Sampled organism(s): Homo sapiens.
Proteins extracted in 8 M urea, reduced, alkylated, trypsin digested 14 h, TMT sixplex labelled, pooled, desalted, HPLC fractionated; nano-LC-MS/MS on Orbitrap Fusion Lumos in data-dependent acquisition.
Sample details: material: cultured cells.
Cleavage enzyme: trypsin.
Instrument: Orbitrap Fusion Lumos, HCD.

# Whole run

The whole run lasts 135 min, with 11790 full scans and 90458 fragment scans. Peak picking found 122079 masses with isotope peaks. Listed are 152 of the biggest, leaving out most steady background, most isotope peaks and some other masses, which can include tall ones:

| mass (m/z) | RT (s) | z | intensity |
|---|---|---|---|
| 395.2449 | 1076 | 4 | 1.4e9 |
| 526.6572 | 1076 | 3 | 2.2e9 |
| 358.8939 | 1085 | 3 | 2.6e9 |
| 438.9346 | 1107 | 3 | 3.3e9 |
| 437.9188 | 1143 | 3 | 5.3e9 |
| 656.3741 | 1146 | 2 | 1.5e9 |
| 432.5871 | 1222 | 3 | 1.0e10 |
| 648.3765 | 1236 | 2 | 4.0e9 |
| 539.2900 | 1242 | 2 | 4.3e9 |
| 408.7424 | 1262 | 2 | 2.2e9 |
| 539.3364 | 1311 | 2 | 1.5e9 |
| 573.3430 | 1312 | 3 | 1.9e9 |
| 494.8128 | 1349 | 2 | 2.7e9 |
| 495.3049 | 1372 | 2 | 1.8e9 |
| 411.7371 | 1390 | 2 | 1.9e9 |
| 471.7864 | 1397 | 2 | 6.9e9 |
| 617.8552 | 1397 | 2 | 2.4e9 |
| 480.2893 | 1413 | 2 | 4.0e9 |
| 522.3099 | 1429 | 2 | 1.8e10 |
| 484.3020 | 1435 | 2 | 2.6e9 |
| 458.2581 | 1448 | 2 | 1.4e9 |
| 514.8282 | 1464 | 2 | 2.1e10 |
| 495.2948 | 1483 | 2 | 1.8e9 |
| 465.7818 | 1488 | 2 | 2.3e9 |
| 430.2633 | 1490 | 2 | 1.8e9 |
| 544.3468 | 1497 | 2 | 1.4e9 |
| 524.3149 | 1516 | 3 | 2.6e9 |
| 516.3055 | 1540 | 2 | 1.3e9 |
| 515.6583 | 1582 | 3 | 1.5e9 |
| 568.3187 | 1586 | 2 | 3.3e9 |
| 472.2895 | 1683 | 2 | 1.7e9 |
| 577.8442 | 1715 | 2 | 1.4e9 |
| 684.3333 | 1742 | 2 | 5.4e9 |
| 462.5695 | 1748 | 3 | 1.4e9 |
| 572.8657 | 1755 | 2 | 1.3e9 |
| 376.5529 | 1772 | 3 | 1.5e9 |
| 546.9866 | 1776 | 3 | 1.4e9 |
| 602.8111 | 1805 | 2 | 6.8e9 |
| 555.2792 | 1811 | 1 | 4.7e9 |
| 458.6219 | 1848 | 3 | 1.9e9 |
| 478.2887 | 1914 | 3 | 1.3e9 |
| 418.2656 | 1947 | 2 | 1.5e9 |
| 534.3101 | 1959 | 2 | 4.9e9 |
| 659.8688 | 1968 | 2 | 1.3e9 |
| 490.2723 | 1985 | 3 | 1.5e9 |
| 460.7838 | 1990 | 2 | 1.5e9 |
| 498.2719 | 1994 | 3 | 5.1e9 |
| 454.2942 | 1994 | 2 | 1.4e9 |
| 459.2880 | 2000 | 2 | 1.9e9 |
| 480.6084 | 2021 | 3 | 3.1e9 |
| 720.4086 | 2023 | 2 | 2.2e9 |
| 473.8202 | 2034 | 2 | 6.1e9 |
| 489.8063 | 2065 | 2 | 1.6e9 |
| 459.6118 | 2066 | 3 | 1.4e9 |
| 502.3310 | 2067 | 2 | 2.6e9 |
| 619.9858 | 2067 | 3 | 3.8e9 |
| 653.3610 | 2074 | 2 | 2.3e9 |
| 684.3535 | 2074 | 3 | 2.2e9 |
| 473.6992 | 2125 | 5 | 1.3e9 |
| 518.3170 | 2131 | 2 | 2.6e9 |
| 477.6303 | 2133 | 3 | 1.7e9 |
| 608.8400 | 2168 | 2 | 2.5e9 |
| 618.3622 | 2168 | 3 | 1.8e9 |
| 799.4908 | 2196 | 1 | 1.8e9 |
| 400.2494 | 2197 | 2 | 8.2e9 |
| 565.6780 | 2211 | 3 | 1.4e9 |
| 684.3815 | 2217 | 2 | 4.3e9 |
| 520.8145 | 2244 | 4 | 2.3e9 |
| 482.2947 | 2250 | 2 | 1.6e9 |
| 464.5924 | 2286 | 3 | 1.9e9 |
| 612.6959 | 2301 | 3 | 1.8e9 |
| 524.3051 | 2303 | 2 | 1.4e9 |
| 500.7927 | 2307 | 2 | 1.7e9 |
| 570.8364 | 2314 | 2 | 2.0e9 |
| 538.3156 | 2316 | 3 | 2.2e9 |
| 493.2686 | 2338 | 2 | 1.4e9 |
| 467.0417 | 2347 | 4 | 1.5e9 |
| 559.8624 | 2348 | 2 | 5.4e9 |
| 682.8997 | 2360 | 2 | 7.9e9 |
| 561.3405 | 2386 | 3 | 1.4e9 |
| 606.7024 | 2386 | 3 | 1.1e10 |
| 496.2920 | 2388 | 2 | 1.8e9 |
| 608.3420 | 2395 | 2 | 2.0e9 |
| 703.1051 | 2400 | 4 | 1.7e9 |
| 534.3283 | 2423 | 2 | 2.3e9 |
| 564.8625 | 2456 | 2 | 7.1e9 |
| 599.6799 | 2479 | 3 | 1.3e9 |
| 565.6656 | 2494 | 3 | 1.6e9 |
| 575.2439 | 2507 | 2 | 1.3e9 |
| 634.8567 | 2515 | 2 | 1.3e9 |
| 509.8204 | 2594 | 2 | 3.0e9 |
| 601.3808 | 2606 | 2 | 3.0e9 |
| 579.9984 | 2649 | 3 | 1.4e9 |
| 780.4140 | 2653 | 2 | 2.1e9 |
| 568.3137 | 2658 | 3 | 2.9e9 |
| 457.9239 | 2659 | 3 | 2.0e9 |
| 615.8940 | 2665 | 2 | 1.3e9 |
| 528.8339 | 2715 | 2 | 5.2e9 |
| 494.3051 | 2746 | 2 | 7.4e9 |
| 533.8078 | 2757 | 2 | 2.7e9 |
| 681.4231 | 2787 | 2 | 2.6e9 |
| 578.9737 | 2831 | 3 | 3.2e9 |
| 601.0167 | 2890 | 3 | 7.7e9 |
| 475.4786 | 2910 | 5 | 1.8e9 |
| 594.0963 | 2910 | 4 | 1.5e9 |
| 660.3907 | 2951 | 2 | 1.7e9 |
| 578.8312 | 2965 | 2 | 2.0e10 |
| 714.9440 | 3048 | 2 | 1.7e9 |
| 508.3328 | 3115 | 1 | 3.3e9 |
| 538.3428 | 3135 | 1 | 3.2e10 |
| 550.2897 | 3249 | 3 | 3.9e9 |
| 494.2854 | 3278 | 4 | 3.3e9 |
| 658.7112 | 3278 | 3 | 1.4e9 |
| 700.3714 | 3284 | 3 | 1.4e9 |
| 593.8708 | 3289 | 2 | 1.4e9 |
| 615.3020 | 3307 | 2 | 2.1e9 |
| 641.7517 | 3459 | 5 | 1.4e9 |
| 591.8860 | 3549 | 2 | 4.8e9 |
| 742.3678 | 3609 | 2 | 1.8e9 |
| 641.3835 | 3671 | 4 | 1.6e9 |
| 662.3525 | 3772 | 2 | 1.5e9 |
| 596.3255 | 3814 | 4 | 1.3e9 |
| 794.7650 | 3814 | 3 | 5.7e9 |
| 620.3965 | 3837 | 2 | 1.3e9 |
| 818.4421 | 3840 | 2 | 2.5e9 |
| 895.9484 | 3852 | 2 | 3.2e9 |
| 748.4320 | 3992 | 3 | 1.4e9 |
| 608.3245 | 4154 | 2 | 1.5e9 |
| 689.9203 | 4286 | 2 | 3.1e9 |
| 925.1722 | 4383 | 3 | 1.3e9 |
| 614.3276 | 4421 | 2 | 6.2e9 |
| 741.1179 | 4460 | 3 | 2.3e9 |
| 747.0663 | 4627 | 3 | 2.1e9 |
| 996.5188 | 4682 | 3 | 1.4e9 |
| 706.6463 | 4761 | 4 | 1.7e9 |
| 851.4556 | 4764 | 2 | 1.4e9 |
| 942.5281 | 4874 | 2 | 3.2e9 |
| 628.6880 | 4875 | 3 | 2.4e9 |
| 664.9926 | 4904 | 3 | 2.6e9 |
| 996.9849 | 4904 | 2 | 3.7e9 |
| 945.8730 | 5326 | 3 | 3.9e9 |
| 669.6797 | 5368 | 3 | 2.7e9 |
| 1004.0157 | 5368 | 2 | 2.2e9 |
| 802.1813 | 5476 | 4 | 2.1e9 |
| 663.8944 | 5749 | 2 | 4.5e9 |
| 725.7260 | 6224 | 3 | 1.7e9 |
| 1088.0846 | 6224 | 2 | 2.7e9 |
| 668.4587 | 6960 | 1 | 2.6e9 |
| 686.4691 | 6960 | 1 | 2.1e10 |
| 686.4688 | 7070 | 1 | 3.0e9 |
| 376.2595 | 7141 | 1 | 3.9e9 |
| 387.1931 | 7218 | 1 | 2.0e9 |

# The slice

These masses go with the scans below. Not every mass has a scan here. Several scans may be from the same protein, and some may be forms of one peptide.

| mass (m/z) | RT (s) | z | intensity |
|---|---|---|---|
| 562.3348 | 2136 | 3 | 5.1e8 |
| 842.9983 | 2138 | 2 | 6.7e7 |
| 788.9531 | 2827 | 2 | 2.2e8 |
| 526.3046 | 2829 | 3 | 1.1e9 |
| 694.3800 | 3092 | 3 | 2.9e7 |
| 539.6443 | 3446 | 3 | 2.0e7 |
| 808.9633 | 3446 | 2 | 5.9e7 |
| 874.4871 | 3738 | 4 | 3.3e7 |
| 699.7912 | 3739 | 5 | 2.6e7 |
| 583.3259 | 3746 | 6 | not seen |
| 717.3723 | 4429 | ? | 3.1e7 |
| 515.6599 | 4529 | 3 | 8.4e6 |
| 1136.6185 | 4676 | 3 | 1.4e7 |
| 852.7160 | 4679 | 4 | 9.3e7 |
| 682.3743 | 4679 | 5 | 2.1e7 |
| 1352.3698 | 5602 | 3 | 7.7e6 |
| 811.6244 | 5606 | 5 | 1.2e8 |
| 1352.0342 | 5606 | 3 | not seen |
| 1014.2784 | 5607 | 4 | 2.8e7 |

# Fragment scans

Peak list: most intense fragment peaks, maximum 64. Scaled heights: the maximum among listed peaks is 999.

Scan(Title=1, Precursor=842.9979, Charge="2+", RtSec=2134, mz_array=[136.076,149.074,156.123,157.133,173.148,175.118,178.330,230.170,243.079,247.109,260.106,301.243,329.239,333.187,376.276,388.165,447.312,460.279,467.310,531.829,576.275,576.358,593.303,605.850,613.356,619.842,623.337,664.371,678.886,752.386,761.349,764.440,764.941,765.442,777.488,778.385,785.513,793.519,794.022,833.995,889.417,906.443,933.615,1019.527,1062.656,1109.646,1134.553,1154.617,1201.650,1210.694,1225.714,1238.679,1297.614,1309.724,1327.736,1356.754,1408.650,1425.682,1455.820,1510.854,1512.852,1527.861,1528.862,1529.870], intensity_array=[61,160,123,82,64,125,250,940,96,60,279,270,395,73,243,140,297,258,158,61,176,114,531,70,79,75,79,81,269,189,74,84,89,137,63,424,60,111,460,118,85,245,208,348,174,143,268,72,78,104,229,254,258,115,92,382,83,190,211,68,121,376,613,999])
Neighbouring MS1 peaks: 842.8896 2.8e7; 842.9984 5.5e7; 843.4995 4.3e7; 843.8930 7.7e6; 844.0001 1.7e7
Assignments: y(1) +K(+229.16) (376.276), y(2) +A (447.312), y(3) +E (576.358), y(4) +K(+229.16) (933.615), y(4)^2 (467.310), y(5) +E (1062.656), y(5)^2 (531.829), y(6) +Y (1225.714), y(6)^2 (613.356), y(7) +M (1356.754), y(7)^2 (678.886), b(1) +(+229.16)-V (329.239), b(2) +M (460.279), b(3) +Y (623.337), b(4) +E (752.386), b(5) +K(+229.16) (1109.646), b(6) +E (1238.679), b(6)^2 (619.842), b(7) +A (1309.724), a(1) (301.243), a(6) (1210.694), precursor-H2O^2 (833.995), imm Y (136.076), intact tag (230.170)
First choice: (+229.16)-VMYEK(+229.16)EAK(+229.16) (firm)

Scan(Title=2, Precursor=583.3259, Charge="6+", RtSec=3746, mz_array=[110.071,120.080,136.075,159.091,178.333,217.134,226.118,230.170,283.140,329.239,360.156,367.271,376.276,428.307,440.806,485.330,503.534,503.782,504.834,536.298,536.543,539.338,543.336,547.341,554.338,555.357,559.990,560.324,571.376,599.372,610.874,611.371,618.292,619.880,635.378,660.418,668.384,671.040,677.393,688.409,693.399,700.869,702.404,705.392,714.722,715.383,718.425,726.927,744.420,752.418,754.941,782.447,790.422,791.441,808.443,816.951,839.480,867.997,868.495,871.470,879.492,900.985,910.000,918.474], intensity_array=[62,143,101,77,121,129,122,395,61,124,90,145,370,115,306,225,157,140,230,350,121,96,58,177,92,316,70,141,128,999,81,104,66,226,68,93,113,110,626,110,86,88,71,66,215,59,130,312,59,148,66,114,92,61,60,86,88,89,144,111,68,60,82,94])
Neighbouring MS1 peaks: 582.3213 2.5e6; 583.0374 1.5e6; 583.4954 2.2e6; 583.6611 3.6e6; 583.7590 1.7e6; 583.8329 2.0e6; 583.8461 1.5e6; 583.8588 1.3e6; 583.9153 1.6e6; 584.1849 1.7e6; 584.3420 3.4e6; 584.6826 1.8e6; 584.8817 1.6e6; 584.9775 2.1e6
Assignments: y(1) +K(+229.16) (376.276), y(2)^2 +K(+229.16) (367.271), y(3)^2 +F (440.806), y(4)^2 +Q (504.834), y(5)^2 +T (555.357), y(6)^2 +E (619.880), y(7)^2 +D (677.393), y(8)^2 +V (726.927), y(10)^2 +PQ (839.480), y(10)^3 (559.990), y(11)^2 +G (867.997), b(1) +(+229.16)-V (329.239), b(2) +V (428.307), b(3) +G (485.330), b(4) +N (599.372), b(11)^2 (816.951), y(6)-H2O^2 (610.874), y(6)-NH3^2 (611.371), y(7)-H2O^2 (668.384), y(9)-NH3^2 (782.447), b(9)-NH3^2 (693.399), b(11)-NH3^2 (808.443), b(13)-NH3^2 (900.985), a(4) (571.376), int PQ (226.118), int QGP (283.140), int PFD (360.156), int DSK(+229.16) (560.324), imm F (120.080), intact tag (230.170), y(11)^2 isotope (868.495)
First choice: (+229.16)-VVGNPFDSK(+229.16)TEQGPQVDETQFK(+229.16)K(+229.16) (firm)

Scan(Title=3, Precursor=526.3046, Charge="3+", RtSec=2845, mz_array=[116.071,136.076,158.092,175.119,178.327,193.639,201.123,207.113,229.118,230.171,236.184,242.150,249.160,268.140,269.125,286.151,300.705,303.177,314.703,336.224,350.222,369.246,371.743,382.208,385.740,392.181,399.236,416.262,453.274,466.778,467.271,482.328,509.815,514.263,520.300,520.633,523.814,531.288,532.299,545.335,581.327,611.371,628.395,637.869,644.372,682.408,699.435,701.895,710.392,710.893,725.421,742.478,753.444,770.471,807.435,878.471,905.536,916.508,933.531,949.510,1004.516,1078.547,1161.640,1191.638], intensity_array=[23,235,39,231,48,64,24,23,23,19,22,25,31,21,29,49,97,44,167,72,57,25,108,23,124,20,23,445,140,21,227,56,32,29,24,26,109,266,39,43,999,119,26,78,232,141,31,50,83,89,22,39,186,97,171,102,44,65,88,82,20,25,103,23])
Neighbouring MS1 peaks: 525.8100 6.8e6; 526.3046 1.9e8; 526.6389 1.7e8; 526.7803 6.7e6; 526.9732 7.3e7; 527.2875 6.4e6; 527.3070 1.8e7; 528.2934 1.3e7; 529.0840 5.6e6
Assignments: y(1) +R (175.119), y(2) +Q (303.177), y(3) +L (416.262), y(4) +D (531.288), y(5) +L (644.372), y(6) +Y (807.435), y(7) +A (878.471), y(8) +A (949.510), y(9) +E (1078.547), y(10) +L (1191.638), b(1)^2 +(+229.16)-R (193.639), b(3) +LE (628.395), b(3)^2 (314.703), b(4) +A (699.435), b(4)^2 (350.222), b(5) +A (770.471), b(5)^2 (385.740), b(6) +Y (933.531), b(6)^2 (467.271), b(7)^2 +L (523.814), b(8) +D (1161.640), b(8)^2 (581.327), b(9)^2 +L (637.869), b(10)^2 +Q (701.895), y(1)-NH3 (158.092), y(2)-NH3 (286.151), y(3)-NH3 (399.236), y(4)-NH3 (514.263), b(2)-NH3 (482.328), b(3)-NH3 (611.371), b(4)-NH3 (682.408), b(5)-NH3 (753.444), b(6)-NH3 (916.508), a(5) (742.478), a(6) (905.536), precursor-H2O^3 (520.300), precursor-NH3^3 (520.633), int LD-CO (201.123), int LD (229.118), int LQ (242.150), int YLD (392.181), imm Y (136.076), intact tag (230.171)
First choice: (+229.16)-RLEAAYLDLQR (firm)

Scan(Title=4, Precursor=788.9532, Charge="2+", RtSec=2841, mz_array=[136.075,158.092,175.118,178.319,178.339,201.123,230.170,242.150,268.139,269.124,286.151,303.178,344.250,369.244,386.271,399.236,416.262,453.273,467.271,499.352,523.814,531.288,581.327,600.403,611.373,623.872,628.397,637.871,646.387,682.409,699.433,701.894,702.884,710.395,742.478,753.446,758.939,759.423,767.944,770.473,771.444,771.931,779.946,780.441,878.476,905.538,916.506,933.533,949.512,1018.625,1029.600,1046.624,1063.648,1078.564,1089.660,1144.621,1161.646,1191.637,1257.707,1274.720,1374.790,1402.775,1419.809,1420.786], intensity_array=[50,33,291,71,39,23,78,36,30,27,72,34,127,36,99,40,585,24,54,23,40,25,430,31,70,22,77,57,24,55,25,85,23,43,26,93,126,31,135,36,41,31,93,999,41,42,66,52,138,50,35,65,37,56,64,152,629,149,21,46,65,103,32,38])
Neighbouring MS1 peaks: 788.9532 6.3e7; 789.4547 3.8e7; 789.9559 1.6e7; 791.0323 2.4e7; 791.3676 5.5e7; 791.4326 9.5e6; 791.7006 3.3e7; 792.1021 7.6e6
Same neutral mass as scan 3, in a different charge state and at about the same time. Shared peaks include that scan's y(1), y(2), y(3), y(4), y(7), y(8), y(9) and y(10).
Assignments: y(1) +R (175.118), y(2) +Q (303.178), y(3) +L (416.262), y(4) +D (531.288), y(7) +AYL (878.476), y(8) +A (949.512), y(9) +E (1078.564), y(10) +L (1191.637), b(1) +(+229.16)-R (386.271), b(2) +L (499.352), b(3) +E (628.397), b(4) +A (699.433), b(5) +A (770.473), b(6) +Y (933.533), b(6)^2 (467.271), b(7) +L (1046.624), b(7)^2 (523.814), b(8) +D (1161.646), b(8)^2 (581.327), b(9) +L (1274.720), b(9)^2 (637.871), b(10) +Q (1402.775), b(10)^2 (701.894), y(1)-NH3 (158.092), y(2)-NH3 (286.151), y(3)-NH3 (399.236), b(3)-NH3 (611.373), b(4)-NH3 (682.409), b(5)-NH3 (753.446), b(6)-NH3 (916.506), b(7)-NH3 (1029.600), b(8)-NH3 (1144.621), b(9)-NH3 (1257.707), a(3) (600.403), a(5) (742.478), a(6) (905.538), a(7) (1018.625), a(10) (1374.790), precursor-H2O^2 (779.946), precursor-NH3^2 (780.441), int LQ (242.150), imm Y (136.075), intact tag (230.170)
First choice: (+229.16)-RLEAAYLDLQR (firm)

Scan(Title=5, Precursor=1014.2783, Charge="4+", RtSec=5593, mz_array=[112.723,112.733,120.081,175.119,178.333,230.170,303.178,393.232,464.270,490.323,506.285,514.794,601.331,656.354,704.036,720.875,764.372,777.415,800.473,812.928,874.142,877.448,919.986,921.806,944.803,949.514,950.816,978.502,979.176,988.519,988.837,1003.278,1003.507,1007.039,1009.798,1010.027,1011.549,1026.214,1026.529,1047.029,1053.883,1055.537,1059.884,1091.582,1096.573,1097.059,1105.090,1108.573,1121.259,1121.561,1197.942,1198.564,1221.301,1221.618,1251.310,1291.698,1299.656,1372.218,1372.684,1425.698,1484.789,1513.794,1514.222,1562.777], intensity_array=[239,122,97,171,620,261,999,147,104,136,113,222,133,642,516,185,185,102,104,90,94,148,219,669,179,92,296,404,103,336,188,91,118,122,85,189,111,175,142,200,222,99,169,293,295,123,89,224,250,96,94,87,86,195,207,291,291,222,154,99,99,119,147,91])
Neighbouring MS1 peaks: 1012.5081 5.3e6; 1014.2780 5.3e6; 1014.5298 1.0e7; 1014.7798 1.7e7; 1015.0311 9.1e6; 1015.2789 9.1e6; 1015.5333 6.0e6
Assignments: y(1) +R (175.119), y(2) +Q (303.178), y(6) (764.372), y(7) +L (877.448), y(8) +T (978.502), y(9) +I (1091.582), y(11) +SL (1291.698), y(19)^2 (1108.573), y(24)^2 (1372.218), y(33)^3 (1221.301), b(1) +(+229.16)-Y (393.232), b(2) +A (464.270), b(3) +H (601.331), b(7)^2 (514.794), b(10)^2 +PAD (656.354), b(11)^2 +E (720.875), b(12)^2 +I (777.415), b(13)^2 +A (812.928), b(15)^2 +VD (919.986), b(17)^2 +RD (1055.537), b(17)^3 (704.036), b(18)^2 +V (1105.090), b(23)^3 (921.806), b(24)^2 +S (1425.698), b(24)^3 (950.816), b(25)^3 +L (988.519), b(26)^3 +I (1026.214), b(27)^3 +T (1059.884), b(29)^3 +LA (1121.259), b(32)^3 +FQD (1251.310), b(7)-NH3 (1011.549), b(7)-NH3^2 (506.285), b(17)-NH3^2 (1047.029), b(18)-NH3^2 (1096.573), precursor-NH3^4 (1010.027), imm F (120.081), intact tag (230.170)
First choice: (+229.16)-YAHLSARPADEIAVDRDVPWGVDSLITLAFQDQR (firm)

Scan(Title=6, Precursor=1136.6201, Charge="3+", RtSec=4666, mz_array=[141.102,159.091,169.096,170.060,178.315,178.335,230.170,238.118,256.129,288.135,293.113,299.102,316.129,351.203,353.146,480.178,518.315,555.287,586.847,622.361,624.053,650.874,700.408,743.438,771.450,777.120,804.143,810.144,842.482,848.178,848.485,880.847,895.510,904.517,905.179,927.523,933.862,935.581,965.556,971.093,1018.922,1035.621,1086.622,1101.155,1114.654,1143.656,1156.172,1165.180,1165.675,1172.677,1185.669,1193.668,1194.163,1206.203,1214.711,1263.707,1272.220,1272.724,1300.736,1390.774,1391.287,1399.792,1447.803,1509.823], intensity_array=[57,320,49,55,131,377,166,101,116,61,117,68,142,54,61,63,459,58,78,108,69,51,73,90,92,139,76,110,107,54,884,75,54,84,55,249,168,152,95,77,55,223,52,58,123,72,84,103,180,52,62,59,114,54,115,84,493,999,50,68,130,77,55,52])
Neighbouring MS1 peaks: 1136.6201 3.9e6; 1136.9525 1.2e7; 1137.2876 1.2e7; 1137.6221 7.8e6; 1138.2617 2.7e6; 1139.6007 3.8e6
Assignments: b(5) (1035.621), b(5)^2 (518.315), b(6) +H (1172.677), b(6)^2 (586.847), b(7)^2 +A (622.361), b(8) +G (1300.736), b(8)^2 (650.874), b(9) +V (1399.792), b(9)^2 (700.408), b(11)^2 +LK(+229.16) (935.581), b(12)^2 +A (971.093), b(15)^2 +SAE (1114.654), b(16)^2 +T (1165.180), b(17)^2 +V (1214.711), b(18)^2 +D (1272.220), y(2)-H2O (293.113), b(16)-H2O^2 (1156.172), b(17)-NH3^2 (1206.203), b(18)-NH3^2 (1263.707), b(21)-H2O^2 (1390.774), b(21)-NH3^2 (1391.287), b(22)-NH3^2 (1447.803), int PAS-H2O (238.118), int PAS (256.129), imm W (159.091), intact tag (230.170), b(16)^2 isotope (1165.675), b(18)^2 isotope (1272.724)
First choice: (+229.16)-YLK(+229.16)GDHAGVLK(+229.16)ASAETVDPASLWEY (good)

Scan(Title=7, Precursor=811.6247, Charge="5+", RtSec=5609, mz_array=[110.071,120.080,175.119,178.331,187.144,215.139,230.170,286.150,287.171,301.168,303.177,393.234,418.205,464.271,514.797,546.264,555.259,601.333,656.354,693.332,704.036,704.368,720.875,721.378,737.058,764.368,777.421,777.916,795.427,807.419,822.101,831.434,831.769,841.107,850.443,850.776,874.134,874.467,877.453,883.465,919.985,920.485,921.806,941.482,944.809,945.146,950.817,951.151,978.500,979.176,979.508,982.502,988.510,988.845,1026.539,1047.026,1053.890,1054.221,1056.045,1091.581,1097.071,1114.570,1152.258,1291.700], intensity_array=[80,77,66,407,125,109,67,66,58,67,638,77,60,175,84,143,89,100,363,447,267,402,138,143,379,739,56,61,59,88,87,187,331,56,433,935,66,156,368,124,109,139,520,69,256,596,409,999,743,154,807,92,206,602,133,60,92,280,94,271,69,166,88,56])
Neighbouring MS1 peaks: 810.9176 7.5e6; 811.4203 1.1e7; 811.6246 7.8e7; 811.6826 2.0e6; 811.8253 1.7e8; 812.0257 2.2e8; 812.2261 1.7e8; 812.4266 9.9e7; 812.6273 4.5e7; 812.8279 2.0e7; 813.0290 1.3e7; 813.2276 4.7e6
The same neutral mass as scan 5, in a different charge state and at about the same time. The peaks in common include that scan's b(25)^3, y(1), y(2), y(6), y(7), y(8), y(9) and y(11).
Assignments: y(1) +R (175.119), y(2) +Q (303.177), y(3) +D (418.205), y(4) +Q (546.264), y(5) +F (693.332), y(6) +A (764.368), y(7) +L (877.453), y(8) +T (978.500), y(9) +I (1091.581), y(11) +SL (1291.700), b(1) +(+229.16)-Y (393.234), b(2) +A (464.271), b(3) +H (601.333), b(3)^2 (301.168), b(7)^2 (514.797), b(10)^2 +PAD (656.354), b(11)^2 +E (720.875), b(12)^2 +I (777.421), b(15)^2 +AVD (919.985), b(17)^3 +RD (704.036), b(18)^3 +V (737.058), b(20)^3 +PW (831.434), b(21)^3 +G (850.443), b(22)^3 +V (883.465), b(23)^3 +D (921.806), b(24)^3 +S (950.817), b(25)^3 +L (988.510), y(2)-NH3 (286.150), b(17)-NH3^2 (1047.026), int IT-CO (187.144), int IT (215.139), int PWGVD (555.259), imm H (110.071), imm F (120.080), intact tag (230.170), b(17)^3 isotope (704.368), b(11)^2 isotope (721.378), b(12)^2 isotope (777.916), b(20)^3 isotope (831.769), b(21)^3 isotope (850.776), b(15)^2 isotope (920.485), b(24)^3 isotope (951.151), y(8) isotope (979.508), b(25)^3 isotope (988.845)
First choice: (+229.16)-YAHLSARPADEIAVDRDVPWGVDSLITLAFQDQR (firm)

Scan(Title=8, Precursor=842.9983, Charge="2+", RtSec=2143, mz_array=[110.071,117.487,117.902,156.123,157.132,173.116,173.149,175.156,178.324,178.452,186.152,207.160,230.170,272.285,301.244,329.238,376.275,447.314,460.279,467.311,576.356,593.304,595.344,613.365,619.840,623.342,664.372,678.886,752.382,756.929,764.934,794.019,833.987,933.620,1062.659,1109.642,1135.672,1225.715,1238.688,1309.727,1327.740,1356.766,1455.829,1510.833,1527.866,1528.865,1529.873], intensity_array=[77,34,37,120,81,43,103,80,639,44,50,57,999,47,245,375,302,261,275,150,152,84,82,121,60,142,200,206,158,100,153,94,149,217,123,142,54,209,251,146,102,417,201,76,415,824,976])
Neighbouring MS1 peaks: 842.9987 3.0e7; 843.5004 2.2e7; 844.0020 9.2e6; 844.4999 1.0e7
Same precursor as scan 1 and at about the same time. The peaks in common include scan 1's y(3), y(4), y(4)^2, y(5), y(6), y(6)^2, y(7) and y(7)^2.
Assignments: y(1) +K(+229.16) (376.275), y(2) +A (447.314), y(3) +E (576.356), y(4) +K(+229.16) (933.620), y(4)^2 (467.311), y(5) +E (1062.659), y(6) +Y (1225.715), y(6)^2 (613.365), y(7) +M (1356.766), y(7)^2 (678.886), b(1) +(+229.16)-V (329.238), b(2) +M (460.279), b(3) +Y (623.342), b(4) +E (752.382), b(5) +K(+229.16) (1109.642), b(6) +E (1238.688), b(6)^2 (619.840), b(7) +A (1309.727), a(1) (301.244), a(3) (595.344), precursor-H2O^2 (833.987), intact tag (230.170)
First choice: (+229.16)-VMYEK(+229.16)EAK(+229.16) (firm)

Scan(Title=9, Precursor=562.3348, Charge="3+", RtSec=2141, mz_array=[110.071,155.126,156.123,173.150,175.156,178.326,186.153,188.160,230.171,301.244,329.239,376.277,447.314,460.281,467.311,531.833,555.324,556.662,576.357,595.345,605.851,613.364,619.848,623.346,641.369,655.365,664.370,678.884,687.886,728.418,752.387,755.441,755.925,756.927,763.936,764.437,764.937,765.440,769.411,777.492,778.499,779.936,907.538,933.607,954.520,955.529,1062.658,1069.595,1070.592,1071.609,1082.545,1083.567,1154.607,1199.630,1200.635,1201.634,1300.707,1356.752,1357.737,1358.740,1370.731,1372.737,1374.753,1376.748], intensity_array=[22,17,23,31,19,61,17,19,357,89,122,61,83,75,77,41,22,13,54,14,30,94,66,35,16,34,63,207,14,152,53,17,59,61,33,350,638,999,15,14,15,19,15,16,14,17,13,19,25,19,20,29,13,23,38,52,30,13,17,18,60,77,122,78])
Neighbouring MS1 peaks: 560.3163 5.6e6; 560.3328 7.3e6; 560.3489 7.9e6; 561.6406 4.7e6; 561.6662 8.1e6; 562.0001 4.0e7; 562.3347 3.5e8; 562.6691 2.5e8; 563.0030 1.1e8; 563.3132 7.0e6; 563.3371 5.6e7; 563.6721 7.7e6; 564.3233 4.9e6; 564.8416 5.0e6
The same neutral mass as scan 8, at another charge and at about the same time. Shared peaks include scan 8's y(2), y(3), y(4), y(4)^2, y(5), y(6)^2, y(7) and y(7)^2.
Assignments: y(1) +K(+229.16) (376.277), y(2) +A (447.314), y(3) +E (576.357), y(4) +K(+229.16) (933.607), y(4)^2 (467.311), y(5) +E (1062.658), y(5)^2 (531.833), y(6)^2 +Y (613.364), y(7) +M (1356.752), y(7)^2 (678.884), b(1) +(+229.16)-V (329.239), b(2) +M (460.281), b(3) +Y (623.346), b(4) +E (752.387), b(5)^2 +K(+229.16) (555.324), b(6)^2 +E (619.848), b(7)^2 +A (655.365), a(1) (301.244), a(3) (595.345), precursor-NH3^3 (556.662), intact tag (230.171)
First choice: (+229.16)-VMYEK(+229.16)EAK(+229.16) (firm)

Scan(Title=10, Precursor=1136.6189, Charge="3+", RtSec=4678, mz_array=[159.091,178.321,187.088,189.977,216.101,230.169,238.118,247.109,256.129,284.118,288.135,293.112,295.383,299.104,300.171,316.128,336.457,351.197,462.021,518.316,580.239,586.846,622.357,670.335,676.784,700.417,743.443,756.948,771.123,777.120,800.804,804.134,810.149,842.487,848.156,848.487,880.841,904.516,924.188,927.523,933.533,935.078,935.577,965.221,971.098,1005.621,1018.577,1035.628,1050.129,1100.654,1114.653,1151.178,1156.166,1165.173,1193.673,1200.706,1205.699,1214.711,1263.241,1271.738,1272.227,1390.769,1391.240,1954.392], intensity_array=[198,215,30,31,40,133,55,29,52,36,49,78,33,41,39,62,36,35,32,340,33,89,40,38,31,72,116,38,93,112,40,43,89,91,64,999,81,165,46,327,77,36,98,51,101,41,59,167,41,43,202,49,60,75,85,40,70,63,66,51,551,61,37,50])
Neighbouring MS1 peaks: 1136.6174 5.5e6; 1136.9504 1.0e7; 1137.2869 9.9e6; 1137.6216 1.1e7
Same precursor as scan 6 and at about the same time. The peaks in common include that scan's b(7)^2, b(9)^2, b(11)^2, b(12)^2, b(15)^2, b(16)^2, b(17)^2 and b(18)^2.
Assignments: b(5) (1035.628), b(5)^2 (518.316), b(6)^2 +H (586.846), b(7)^2 +A (622.357), b(9)^2 +GV (700.417), b(10)^2 +L (756.948), b(11)^2 +K(+229.16) (935.577), b(12)^2 +A (971.098), b(14)^2 +SA (1050.129), b(15)^2 +E (1114.653), b(16)^2 +T (1165.173), b(17)^2 +V (1214.711), b(18)^2 +D (1272.227), y(2)-H2O (293.112), b(13)-H2O^2 (1005.621), b(16)-H2O^2 (1156.166), b(17)-H2O^2 (1205.699), b(18)-H2O^2 (1263.241), b(21)-H2O^2 (1390.769), int PAS-H2O (238.118), int PAS (256.129), imm W (159.091), intact tag (230.169)
First choice: (+229.16)-YLK(+229.16)GDHAGVLK(+229.16)ASAETVDPASLWEY (firm)

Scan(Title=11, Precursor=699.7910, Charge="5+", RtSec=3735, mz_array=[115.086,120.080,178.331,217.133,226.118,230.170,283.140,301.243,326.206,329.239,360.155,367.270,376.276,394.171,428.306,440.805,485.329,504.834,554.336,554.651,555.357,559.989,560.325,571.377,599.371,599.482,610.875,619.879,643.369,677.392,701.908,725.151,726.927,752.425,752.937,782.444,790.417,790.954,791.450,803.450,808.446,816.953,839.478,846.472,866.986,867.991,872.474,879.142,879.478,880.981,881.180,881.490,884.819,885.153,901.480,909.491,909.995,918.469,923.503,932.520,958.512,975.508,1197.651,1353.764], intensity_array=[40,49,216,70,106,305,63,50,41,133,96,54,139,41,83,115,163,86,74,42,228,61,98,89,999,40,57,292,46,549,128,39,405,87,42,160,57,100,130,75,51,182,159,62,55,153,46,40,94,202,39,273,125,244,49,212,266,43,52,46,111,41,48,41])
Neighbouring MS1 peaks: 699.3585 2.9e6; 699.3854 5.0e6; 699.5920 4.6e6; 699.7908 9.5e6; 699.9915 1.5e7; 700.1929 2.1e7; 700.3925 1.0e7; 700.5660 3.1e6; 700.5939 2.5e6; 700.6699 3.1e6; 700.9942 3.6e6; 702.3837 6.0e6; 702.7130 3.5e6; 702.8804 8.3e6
The same neutral mass as scan 2, in a different charge state and at about the same time. Recurring here: that scan's y(4)^2, y(5)^2, y(6)^2, y(7)^2, y(8)^2, y(10)^2, y(10)^3 and y(11)^2.
Assignments: y(1) +K(+229.16) (376.276), y(2)^2 +K(+229.16) (367.270), y(3)^2 +F (440.805), y(4)^2 +Q (504.834), y(5)^2 +T (555.357), y(6)^2 +E (619.879), y(7) +D (1353.764), y(7)^2 (677.392), y(8)^2 +V (726.927), y(9)^2 +Q (790.954), y(10)^2 +P (839.478), y(10)^3 (559.989), y(11)^2 +G (867.991), y(16)^3 (846.472), y(17)^3 +D (884.819), b(1) +(+229.16)-V (329.239), b(2) +V (428.306), b(3) +G (485.329), b(4) +N (599.371), b(7) +PFD (958.512), b(9)^2 +SK(+229.16) (701.908), b(10)^2 +T (752.425), b(11)^2 +E (816.953), b(12)^2 +Q (880.981), b(13)^2 +G (909.491), y(6)-H2O^2 (610.875), y(9)-NH3^2 (782.444), y(12)-NH3^2 (923.503), b(11)-NH3^2 (808.446), b(12)-NH3^2 (872.474), a(1) (301.243), a(4) (571.377), int PQ (226.118), int QGP (283.140), int PFD (360.155), int DSK(+229.16) (560.325), imm F (120.080), intact tag (230.170), y(9)^2 isotope (791.450), b(12)^2 isotope (881.490), y(17)^3 isotope (885.153), b(13)^2 isotope (909.995)
First choice: (+229.16)-VVGNPFDSK(+229.16)TEQGPQVDETQFK(+229.16)K(+229.16) (firm)

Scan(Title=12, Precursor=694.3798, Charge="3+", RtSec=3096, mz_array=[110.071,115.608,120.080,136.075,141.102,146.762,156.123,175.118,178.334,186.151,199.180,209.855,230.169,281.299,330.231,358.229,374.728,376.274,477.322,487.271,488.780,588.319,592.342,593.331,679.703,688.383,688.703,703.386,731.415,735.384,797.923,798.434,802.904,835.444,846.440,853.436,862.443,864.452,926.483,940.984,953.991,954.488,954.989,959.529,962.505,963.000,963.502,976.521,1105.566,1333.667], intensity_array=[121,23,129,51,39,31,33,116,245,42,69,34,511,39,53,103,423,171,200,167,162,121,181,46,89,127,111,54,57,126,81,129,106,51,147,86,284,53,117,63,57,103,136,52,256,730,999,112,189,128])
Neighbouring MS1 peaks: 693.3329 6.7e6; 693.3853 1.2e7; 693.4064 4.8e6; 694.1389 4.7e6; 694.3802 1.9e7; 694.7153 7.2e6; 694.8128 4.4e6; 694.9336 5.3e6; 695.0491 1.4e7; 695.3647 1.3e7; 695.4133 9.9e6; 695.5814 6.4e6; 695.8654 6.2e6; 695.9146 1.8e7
Assignments: y(1) +K(+229.16) (376.274), y(2) +T (477.322), y(3) +D (592.342), y(4)^2 +R (374.728), y(6)^2 +ID (488.780), y(11)^2 (797.923), y(12)^2 +E (862.443), b(1) +(+229.16)-Q (358.229), b(2) +E (487.271), b(3) +T (588.319), b(4) +F (735.384), b(6) +QL (976.521), b(7) +E (1105.566), b(9) +ID (1333.667), b(11)^2 +RD (802.904), b(12)^2 +T (853.436), y(4)-NH3 (731.415), y(5)-NH3 (846.440), y(6)-NH3 (959.529), a(1) (330.231), precursor-H2O^3 (688.383), precursor-NH3^3 (688.703), imm F (120.080), intact tag (230.169)
First choice: (+229.16)-QETFQLEIDRDTK(+229.16) (firm)

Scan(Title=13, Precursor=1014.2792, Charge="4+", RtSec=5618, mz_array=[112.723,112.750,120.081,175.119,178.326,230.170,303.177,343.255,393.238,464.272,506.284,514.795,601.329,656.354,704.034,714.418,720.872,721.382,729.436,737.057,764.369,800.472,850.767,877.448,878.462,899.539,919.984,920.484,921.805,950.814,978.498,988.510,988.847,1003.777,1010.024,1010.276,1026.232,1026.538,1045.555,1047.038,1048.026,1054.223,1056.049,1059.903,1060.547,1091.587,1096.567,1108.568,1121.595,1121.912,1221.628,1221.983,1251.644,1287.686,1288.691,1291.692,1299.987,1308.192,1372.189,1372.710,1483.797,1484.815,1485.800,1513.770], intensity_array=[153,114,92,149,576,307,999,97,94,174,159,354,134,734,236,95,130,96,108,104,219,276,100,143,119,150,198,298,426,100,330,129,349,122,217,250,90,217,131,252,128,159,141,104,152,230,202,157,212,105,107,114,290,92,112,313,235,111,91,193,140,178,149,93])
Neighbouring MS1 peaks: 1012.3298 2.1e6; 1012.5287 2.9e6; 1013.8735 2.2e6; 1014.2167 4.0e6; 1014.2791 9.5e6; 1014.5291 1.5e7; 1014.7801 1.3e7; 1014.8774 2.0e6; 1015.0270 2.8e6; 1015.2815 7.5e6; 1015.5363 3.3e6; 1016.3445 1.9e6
The same neutral mass as scan 7, in a different charge state and at about the same time. Shared peaks include that scan's b(25)^3, y(1), y(2), y(6), y(7), y(8), y(9) and y(11).
Assignments: y(1) +R (175.119), y(2) +Q (303.177), y(6) (764.369), y(7) +L (877.448), y(8) +T (978.498), y(9) +I (1091.587), y(11) +SL (1291.692), y(19)^2 (1108.568), y(24)^2 (1372.189), y(27)^2 +PAD (1513.770), b(1) +(+229.16)-Y (393.238), b(2) +A (464.272), b(3) +H (601.329), b(4) +L (714.418), b(7)^2 +SAR (514.795), b(10)^2 +PAD (656.354), b(11)^2 +E (720.872), b(15)^2 (919.984), b(17)^3 +RD (704.034), b(18)^3 +V (737.057), b(23)^3 (921.805), b(24)^3 +S (950.814), b(25)^3 +L (988.510), b(7)-NH3^2 (506.284), b(17)-NH3^2 (1047.038), b(18)-NH3^2 (1096.567), precursor-NH3^4 (1010.024), imm F (120.081), intact tag (230.170), b(15)^2 isotope (920.484), b(25)^3 isotope (988.847), precursor-NH3^4 isotope (1010.276)
First choice: (+229.16)-YAHLSARPADEIAVDRDVPWGVDSLITLAFQDQR (firm)
Another precursor seems to contribute: (+229.16)-LSDALAVEDDQVAPVPLNVVETSSSVR, charge 3, m/z 1013.87; its peaks: b(5) (729.436), b(6) (800.472), b(7) (899.539), y(12) (1287.686)

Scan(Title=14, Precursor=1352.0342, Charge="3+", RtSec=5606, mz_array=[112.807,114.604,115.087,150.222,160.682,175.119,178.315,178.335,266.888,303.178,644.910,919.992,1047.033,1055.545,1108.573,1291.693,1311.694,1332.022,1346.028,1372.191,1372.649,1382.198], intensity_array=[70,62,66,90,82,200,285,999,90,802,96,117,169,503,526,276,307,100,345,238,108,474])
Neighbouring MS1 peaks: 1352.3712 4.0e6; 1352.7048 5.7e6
The same neutral mass as scan 5, in a different charge state and at about the same time. Recurring here: that scan's b(15)^2, b(17)^2, y(1), y(2), y(11), y(19)^2 and y(24)^2.
Assignments: y(1) +R (175.119), y(2) +Q (303.178), y(11) (1291.693), y(19)^2 (1108.573), y(24)^2 (1372.191), b(10) (1311.694), b(15)^2 (919.992), b(17)^2 +RD (1055.545), b(23)^2 (1382.198), b(17)-NH3^2 (1047.033), precursor-H2O^3 (1346.028)
First choice: (+229.16)-YAHLSARPADEIAVDRDVPWGVDSLITLAFQDQR (tentative)

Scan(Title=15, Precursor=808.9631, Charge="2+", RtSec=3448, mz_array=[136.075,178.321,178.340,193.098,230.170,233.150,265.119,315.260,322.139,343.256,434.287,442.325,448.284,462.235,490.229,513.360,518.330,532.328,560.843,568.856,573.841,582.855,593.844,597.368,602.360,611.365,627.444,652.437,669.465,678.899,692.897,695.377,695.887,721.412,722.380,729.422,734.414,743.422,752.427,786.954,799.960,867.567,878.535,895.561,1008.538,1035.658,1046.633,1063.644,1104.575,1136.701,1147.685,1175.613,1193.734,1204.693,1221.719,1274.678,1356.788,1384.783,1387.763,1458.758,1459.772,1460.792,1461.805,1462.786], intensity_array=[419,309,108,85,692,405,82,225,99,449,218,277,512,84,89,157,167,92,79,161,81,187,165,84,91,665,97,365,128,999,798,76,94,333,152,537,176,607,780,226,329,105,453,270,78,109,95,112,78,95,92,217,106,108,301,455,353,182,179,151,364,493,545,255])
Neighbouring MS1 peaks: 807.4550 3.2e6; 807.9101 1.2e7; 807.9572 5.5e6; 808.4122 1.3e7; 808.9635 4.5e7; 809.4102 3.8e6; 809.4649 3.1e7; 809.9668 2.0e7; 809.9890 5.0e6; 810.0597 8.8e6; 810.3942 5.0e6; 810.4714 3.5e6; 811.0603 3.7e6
Assignments: y(2) +TL (233.150), y(7) (722.380), y(10) +RPE (1104.575), y(11) +A (1175.613), y(12) +V (1274.678), b(1) +(+229.16)-L (343.256), b(2) +V (442.325), b(3) +A (513.360), b(4) +R (669.465), b(6) +PE (895.561), b(6)^2 (448.284), b(8) +PA (1063.644), b(8)^2 (532.328), b(9)^2 +T (582.855), b(10) +G (1221.719), b(10)^2 (611.365), b(11) +Y (1384.783), b(11)^2 (692.897), b(12)^2 +T (743.422), b(4)-NH3 (652.437), b(6)-NH3 (878.535), b(8)-NH3 (1046.633), b(9)-NH3 (1147.685), b(10)-NH3 (1204.693), b(10)-H2O^2 (602.360), b(12)-H2O^2 (734.414), a(1) (315.260), a(6) (867.567), a(8) (1035.658), a(10) (1193.734), a(11) (1356.788), precursor-H2O^2 (799.960), int YT (265.119), int TGY (322.139), int PATGY (490.229), imm Y (136.075), intact tag (230.170)
First choice: (+229.16)-LVARPEPATGYTL (firm)

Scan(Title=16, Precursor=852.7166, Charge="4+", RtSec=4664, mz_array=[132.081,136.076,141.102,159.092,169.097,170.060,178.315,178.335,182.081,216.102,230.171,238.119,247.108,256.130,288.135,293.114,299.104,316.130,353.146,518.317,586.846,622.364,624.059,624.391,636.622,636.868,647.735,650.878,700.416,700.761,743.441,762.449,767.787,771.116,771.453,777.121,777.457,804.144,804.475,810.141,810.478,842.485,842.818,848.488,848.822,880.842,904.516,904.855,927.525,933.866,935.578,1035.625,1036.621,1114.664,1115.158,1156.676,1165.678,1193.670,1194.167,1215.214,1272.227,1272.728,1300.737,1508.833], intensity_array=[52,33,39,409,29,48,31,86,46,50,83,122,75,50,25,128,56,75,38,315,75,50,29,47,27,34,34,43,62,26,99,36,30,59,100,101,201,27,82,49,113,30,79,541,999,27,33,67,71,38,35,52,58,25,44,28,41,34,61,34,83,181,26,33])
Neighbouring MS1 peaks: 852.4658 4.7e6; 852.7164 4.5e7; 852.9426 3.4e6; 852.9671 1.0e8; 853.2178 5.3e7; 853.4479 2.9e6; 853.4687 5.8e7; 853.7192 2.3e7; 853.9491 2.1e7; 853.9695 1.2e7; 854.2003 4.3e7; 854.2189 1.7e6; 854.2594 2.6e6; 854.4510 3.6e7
The same neutral mass as scan 6, in a different charge state and at about the same time. Recurring here: scan 6's b(6)^2, b(7)^2, b(8), b(8)^2, b(9)^2, b(11)^2, b(15)^2 and b(18)^2.
Assignments: y(1) +Y (182.081), b(5) (1035.625), b(5)^2 (518.317), b(6)^2 +H (586.846), b(7)^2 +A (622.364), b(8) +G (1300.737), b(8)^2 (650.878), b(9)^2 +V (700.416), b(11)^2 +LK(+229.16) (935.578), b(11)^3 (624.059), b(12)^3 +A (647.735), b(15)^2 +SAE (1114.664), b(15)^3 (743.441), b(16)^3 +T (777.121), b(17)^3 +V (810.141), b(18)^2 +D (1272.227), b(18)^3 (848.488), b(19)^3 +P (880.842), b(20)^3 +A (904.516), y(2)-H2O (293.114), b(16)-NH3^2 (1156.676), int PA-CO (141.102), int PA (169.097), int PAS-H2O (238.119), int PAS (256.130), int WE-CO (288.135), int WE (316.130), imm Y (136.076), imm W (159.092), intact tag (230.171), b(11)^3 isotope (624.391), b(16)^3 isotope (777.457), b(17)^3 isotope (810.478), b(18)^3 isotope (848.822), b(20)^3 isotope (904.855), b(5) isotope (1036.621), b(15)^2 isotope (1115.158), b(18)^2 isotope (1272.728)
First choice: (+229.16)-YLK(+229.16)GDHAGVLK(+229.16)ASAETVDPASLWEY (firm)

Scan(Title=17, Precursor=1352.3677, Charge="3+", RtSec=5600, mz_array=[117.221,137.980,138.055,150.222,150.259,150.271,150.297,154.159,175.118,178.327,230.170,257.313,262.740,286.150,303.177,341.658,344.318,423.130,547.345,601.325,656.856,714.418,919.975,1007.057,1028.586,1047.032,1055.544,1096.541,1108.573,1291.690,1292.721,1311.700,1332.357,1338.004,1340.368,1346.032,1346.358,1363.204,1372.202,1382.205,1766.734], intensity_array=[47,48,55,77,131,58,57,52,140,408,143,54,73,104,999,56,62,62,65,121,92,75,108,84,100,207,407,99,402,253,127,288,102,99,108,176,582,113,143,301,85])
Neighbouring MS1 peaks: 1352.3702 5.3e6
Assignments: y(1) +R (175.118), y(2) +Q (303.177), y(11) (1291.690), y(19)^2 (1108.573), y(24)^2 (1372.202), b(3) +(+229.16)-YAH (601.325), b(4) +L (714.418), b(7) +SAR (1028.586), b(10) +PAD (1311.700), b(15)^2 (919.975), b(17)^2 +RD (1055.544), b(23)^2 (1382.205), y(2)-NH3 (286.150), y(24)-H2O^2 (1363.204), b(17)-NH3^2 (1047.032), precursor-H2O^3 (1346.032), precursor-NH3^3 (1346.358), intact tag (230.170)
First choice: (+229.16)-YAHLSARPADEIAVDRDVPWGVDSLITLAFQDQR via the M+1 peak (good)

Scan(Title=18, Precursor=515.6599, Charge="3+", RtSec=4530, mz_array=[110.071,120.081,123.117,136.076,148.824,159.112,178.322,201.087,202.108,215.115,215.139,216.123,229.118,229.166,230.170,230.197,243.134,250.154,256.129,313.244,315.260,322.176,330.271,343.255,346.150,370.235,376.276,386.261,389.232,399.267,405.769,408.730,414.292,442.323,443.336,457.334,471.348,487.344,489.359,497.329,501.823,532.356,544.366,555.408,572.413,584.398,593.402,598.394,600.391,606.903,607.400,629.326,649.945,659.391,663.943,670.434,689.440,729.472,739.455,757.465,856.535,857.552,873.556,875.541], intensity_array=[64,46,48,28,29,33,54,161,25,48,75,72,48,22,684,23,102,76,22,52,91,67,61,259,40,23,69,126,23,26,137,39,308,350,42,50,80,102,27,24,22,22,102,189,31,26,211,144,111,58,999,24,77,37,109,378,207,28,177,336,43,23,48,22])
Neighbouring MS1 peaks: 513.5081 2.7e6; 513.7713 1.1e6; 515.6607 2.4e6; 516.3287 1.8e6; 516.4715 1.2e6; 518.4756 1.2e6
Assignments: y(4) (689.440), y(6) +SV (875.541), b(1) +(+229.16)-L (343.255), b(2) +V (442.323), b(3) +L (555.408), b(4) +D (670.434), b(5) +S (757.465), b(6) +V (856.535), b(7)^2 +K(+229.16) (607.400), b(8)^2 +L (663.943), y(2)-H2O (201.087), b(5)-H2O (739.455), b(7)-H2O^2 (598.394), a(1) (315.260), a(5) (729.472), int LE-CO (215.139), int LD (229.118), int LE (243.134), int VK(+229.16) (457.334), int K(+229.16)L (471.348), int SVK(+229.16) (544.366), int K(+229.16)LE (600.391), int DSVK(+229.16) (659.391), intact tag (230.170)
First choice: (+229.16)-LVLDSVK(+229.16)LEA (firm)

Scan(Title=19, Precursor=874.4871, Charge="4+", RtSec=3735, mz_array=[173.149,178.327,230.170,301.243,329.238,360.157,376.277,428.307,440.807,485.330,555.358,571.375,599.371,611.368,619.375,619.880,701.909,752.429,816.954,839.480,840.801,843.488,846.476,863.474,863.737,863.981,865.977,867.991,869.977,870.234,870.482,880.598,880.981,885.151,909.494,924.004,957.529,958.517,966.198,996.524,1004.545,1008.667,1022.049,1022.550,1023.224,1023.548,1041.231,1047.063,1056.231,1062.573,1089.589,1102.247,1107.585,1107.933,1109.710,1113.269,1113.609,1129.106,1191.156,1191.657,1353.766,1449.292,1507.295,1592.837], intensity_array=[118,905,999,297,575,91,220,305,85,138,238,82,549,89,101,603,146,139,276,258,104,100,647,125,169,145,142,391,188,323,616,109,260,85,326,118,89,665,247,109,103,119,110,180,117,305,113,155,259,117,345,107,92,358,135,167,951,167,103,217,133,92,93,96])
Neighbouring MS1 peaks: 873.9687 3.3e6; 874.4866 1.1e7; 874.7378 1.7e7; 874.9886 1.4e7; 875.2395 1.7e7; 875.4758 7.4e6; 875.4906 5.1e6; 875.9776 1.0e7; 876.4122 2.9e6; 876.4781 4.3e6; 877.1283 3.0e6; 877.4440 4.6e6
The same neutral mass as scan 11, at another charge and at about the same time. Shared peaks include scan 11's y(1), y(3)^2, y(5)^2, y(6)^2, y(7), y(10)^2, y(11)^2 and y(16)^3.
Assignments: y(1) +K(+229.16) (376.277), y(3) +FK(+229.16) (880.598), y(3)^2 (440.807), y(4) +Q (1008.667), y(5) +T (1109.710), y(5)^2 (555.358), y(6)^2 +E (619.880), y(7) +D (1353.766), y(10)^2 +PQV (839.480), y(11)^2 +G (867.991), y(14)^2 +TEQ (1047.063), y(16)^3 +SK(+229.16) (846.476), y(19)^3 +PFD (966.198), y(21)^3 +GN (1023.224), y(22)^3 +V (1056.231), b(1) +(+229.16)-V (329.238), b(2) +V (428.307), b(3) +G (485.330), b(4) +N (599.371), b(6) +PF (843.488), b(7) +D (958.517), b(9)^2 +SK(+229.16) (701.909), b(10)^2 +T (752.429), b(11)^2 +E (816.954), b(12)^2 +Q (880.981), b(13)^2 +G (909.494), b(15)^2 +PQ (1022.049), b(17)^2 +VD (1129.106), y(6)-NH3^2 (611.368), b(16)-H2O^2 (1062.573), a(1) (301.243), a(4) (571.375), precursor-H2O^4 (869.977), precursor-NH3^4 (870.234), int PFD (360.157), intact tag (230.170), precursor-NH3^4 isotope (870.482), b(15)^2 isotope (1022.550)
First choice: (+229.16)-VVGNPFDSK(+229.16)TEQGPQVDETQFK(+229.16)K(+229.16) (firm)

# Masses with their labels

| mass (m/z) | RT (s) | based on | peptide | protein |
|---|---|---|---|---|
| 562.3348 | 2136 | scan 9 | (+229.16)-VMYEK(+229.16)EAK(+229.16) | TBCA |
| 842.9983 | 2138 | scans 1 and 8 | (+229.16)-VMYEK(+229.16)EAK(+229.16) | TBCA |
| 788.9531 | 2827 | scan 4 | (+229.16)-RLEAAYLDLQR | TBCA |
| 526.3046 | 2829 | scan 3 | (+229.16)-RLEAAYLDLQR | TBCA |
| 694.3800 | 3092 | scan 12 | (+229.16)-QETFQLEIDRDTK(+229.16) | FSCN1 |
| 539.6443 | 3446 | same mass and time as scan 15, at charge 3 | (+229.16)-LVARPEPATGYTL | FSCN1 |
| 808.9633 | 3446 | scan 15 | (+229.16)-LVARPEPATGYTL | FSCN1 |
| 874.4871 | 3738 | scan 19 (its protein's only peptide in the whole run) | (+229.16)-VVGNPFDSK(+229.16)TEQGPQVDETQFK(+229.16)K(+229.16) | ALDH2 (rests on one peptide) |
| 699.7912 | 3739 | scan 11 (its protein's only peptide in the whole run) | (+229.16)-VVGNPFDSK(+229.16)TEQGPQVDETQFK(+229.16)K(+229.16) | ALDH2 (rests on one peptide) |
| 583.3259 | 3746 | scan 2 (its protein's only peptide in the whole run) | (+229.16)-VVGNPFDSK(+229.16)TEQGPQVDETQFK(+229.16)K(+229.16) | ALDH2 (rests on one peptide) |
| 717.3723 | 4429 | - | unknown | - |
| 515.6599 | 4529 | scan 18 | (+229.16)-LVLDSVK(+229.16)LEA | TBCA |
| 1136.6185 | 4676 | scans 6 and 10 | (+229.16)-YLK(+229.16)GDHAGVLK(+229.16)ASAETVDPASLWEY | FSCN1 |
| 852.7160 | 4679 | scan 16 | (+229.16)-YLK(+229.16)GDHAGVLK(+229.16)ASAETVDPASLWEY | FSCN1 |
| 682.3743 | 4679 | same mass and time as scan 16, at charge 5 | (+229.16)-YLK(+229.16)GDHAGVLK(+229.16)ASAETVDPASLWEY | FSCN1 |
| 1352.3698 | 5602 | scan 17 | (+229.16)-YAHLSARPADEIAVDRDVPWGVDSLITLAFQDQR via the M+1 peak | FSCN1 |
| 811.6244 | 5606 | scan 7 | (+229.16)-YAHLSARPADEIAVDRDVPWGVDSLITLAFQDQR | FSCN1 |
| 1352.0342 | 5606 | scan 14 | (+229.16)-YAHLSARPADEIAVDRDVPWGVDSLITLAFQDQR (uncertain) | FSCN1, if the peptide is right |
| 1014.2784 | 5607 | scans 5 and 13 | (+229.16)-YAHLSARPADEIAVDRDVPWGVDSLITLAFQDQR | FSCN1 |

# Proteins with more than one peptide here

- Scans 1, 3, 4, 8, 9 and 18: 3 peptides of Tubulin-specific chaperone A (TBCA, O75347). These scans cover residues 24-31, 70-80 and 99-108 of its 108 residues.
- Scans 5, 6, 7, 10, 12, 13, 15, 16 and 17: 4 peptides of Fascin (FSCN1, Q16658). These scans cover residues 152-185, 202-214, 291-303 and 469-493 of its 493 residues. Scan 14 may belong here too.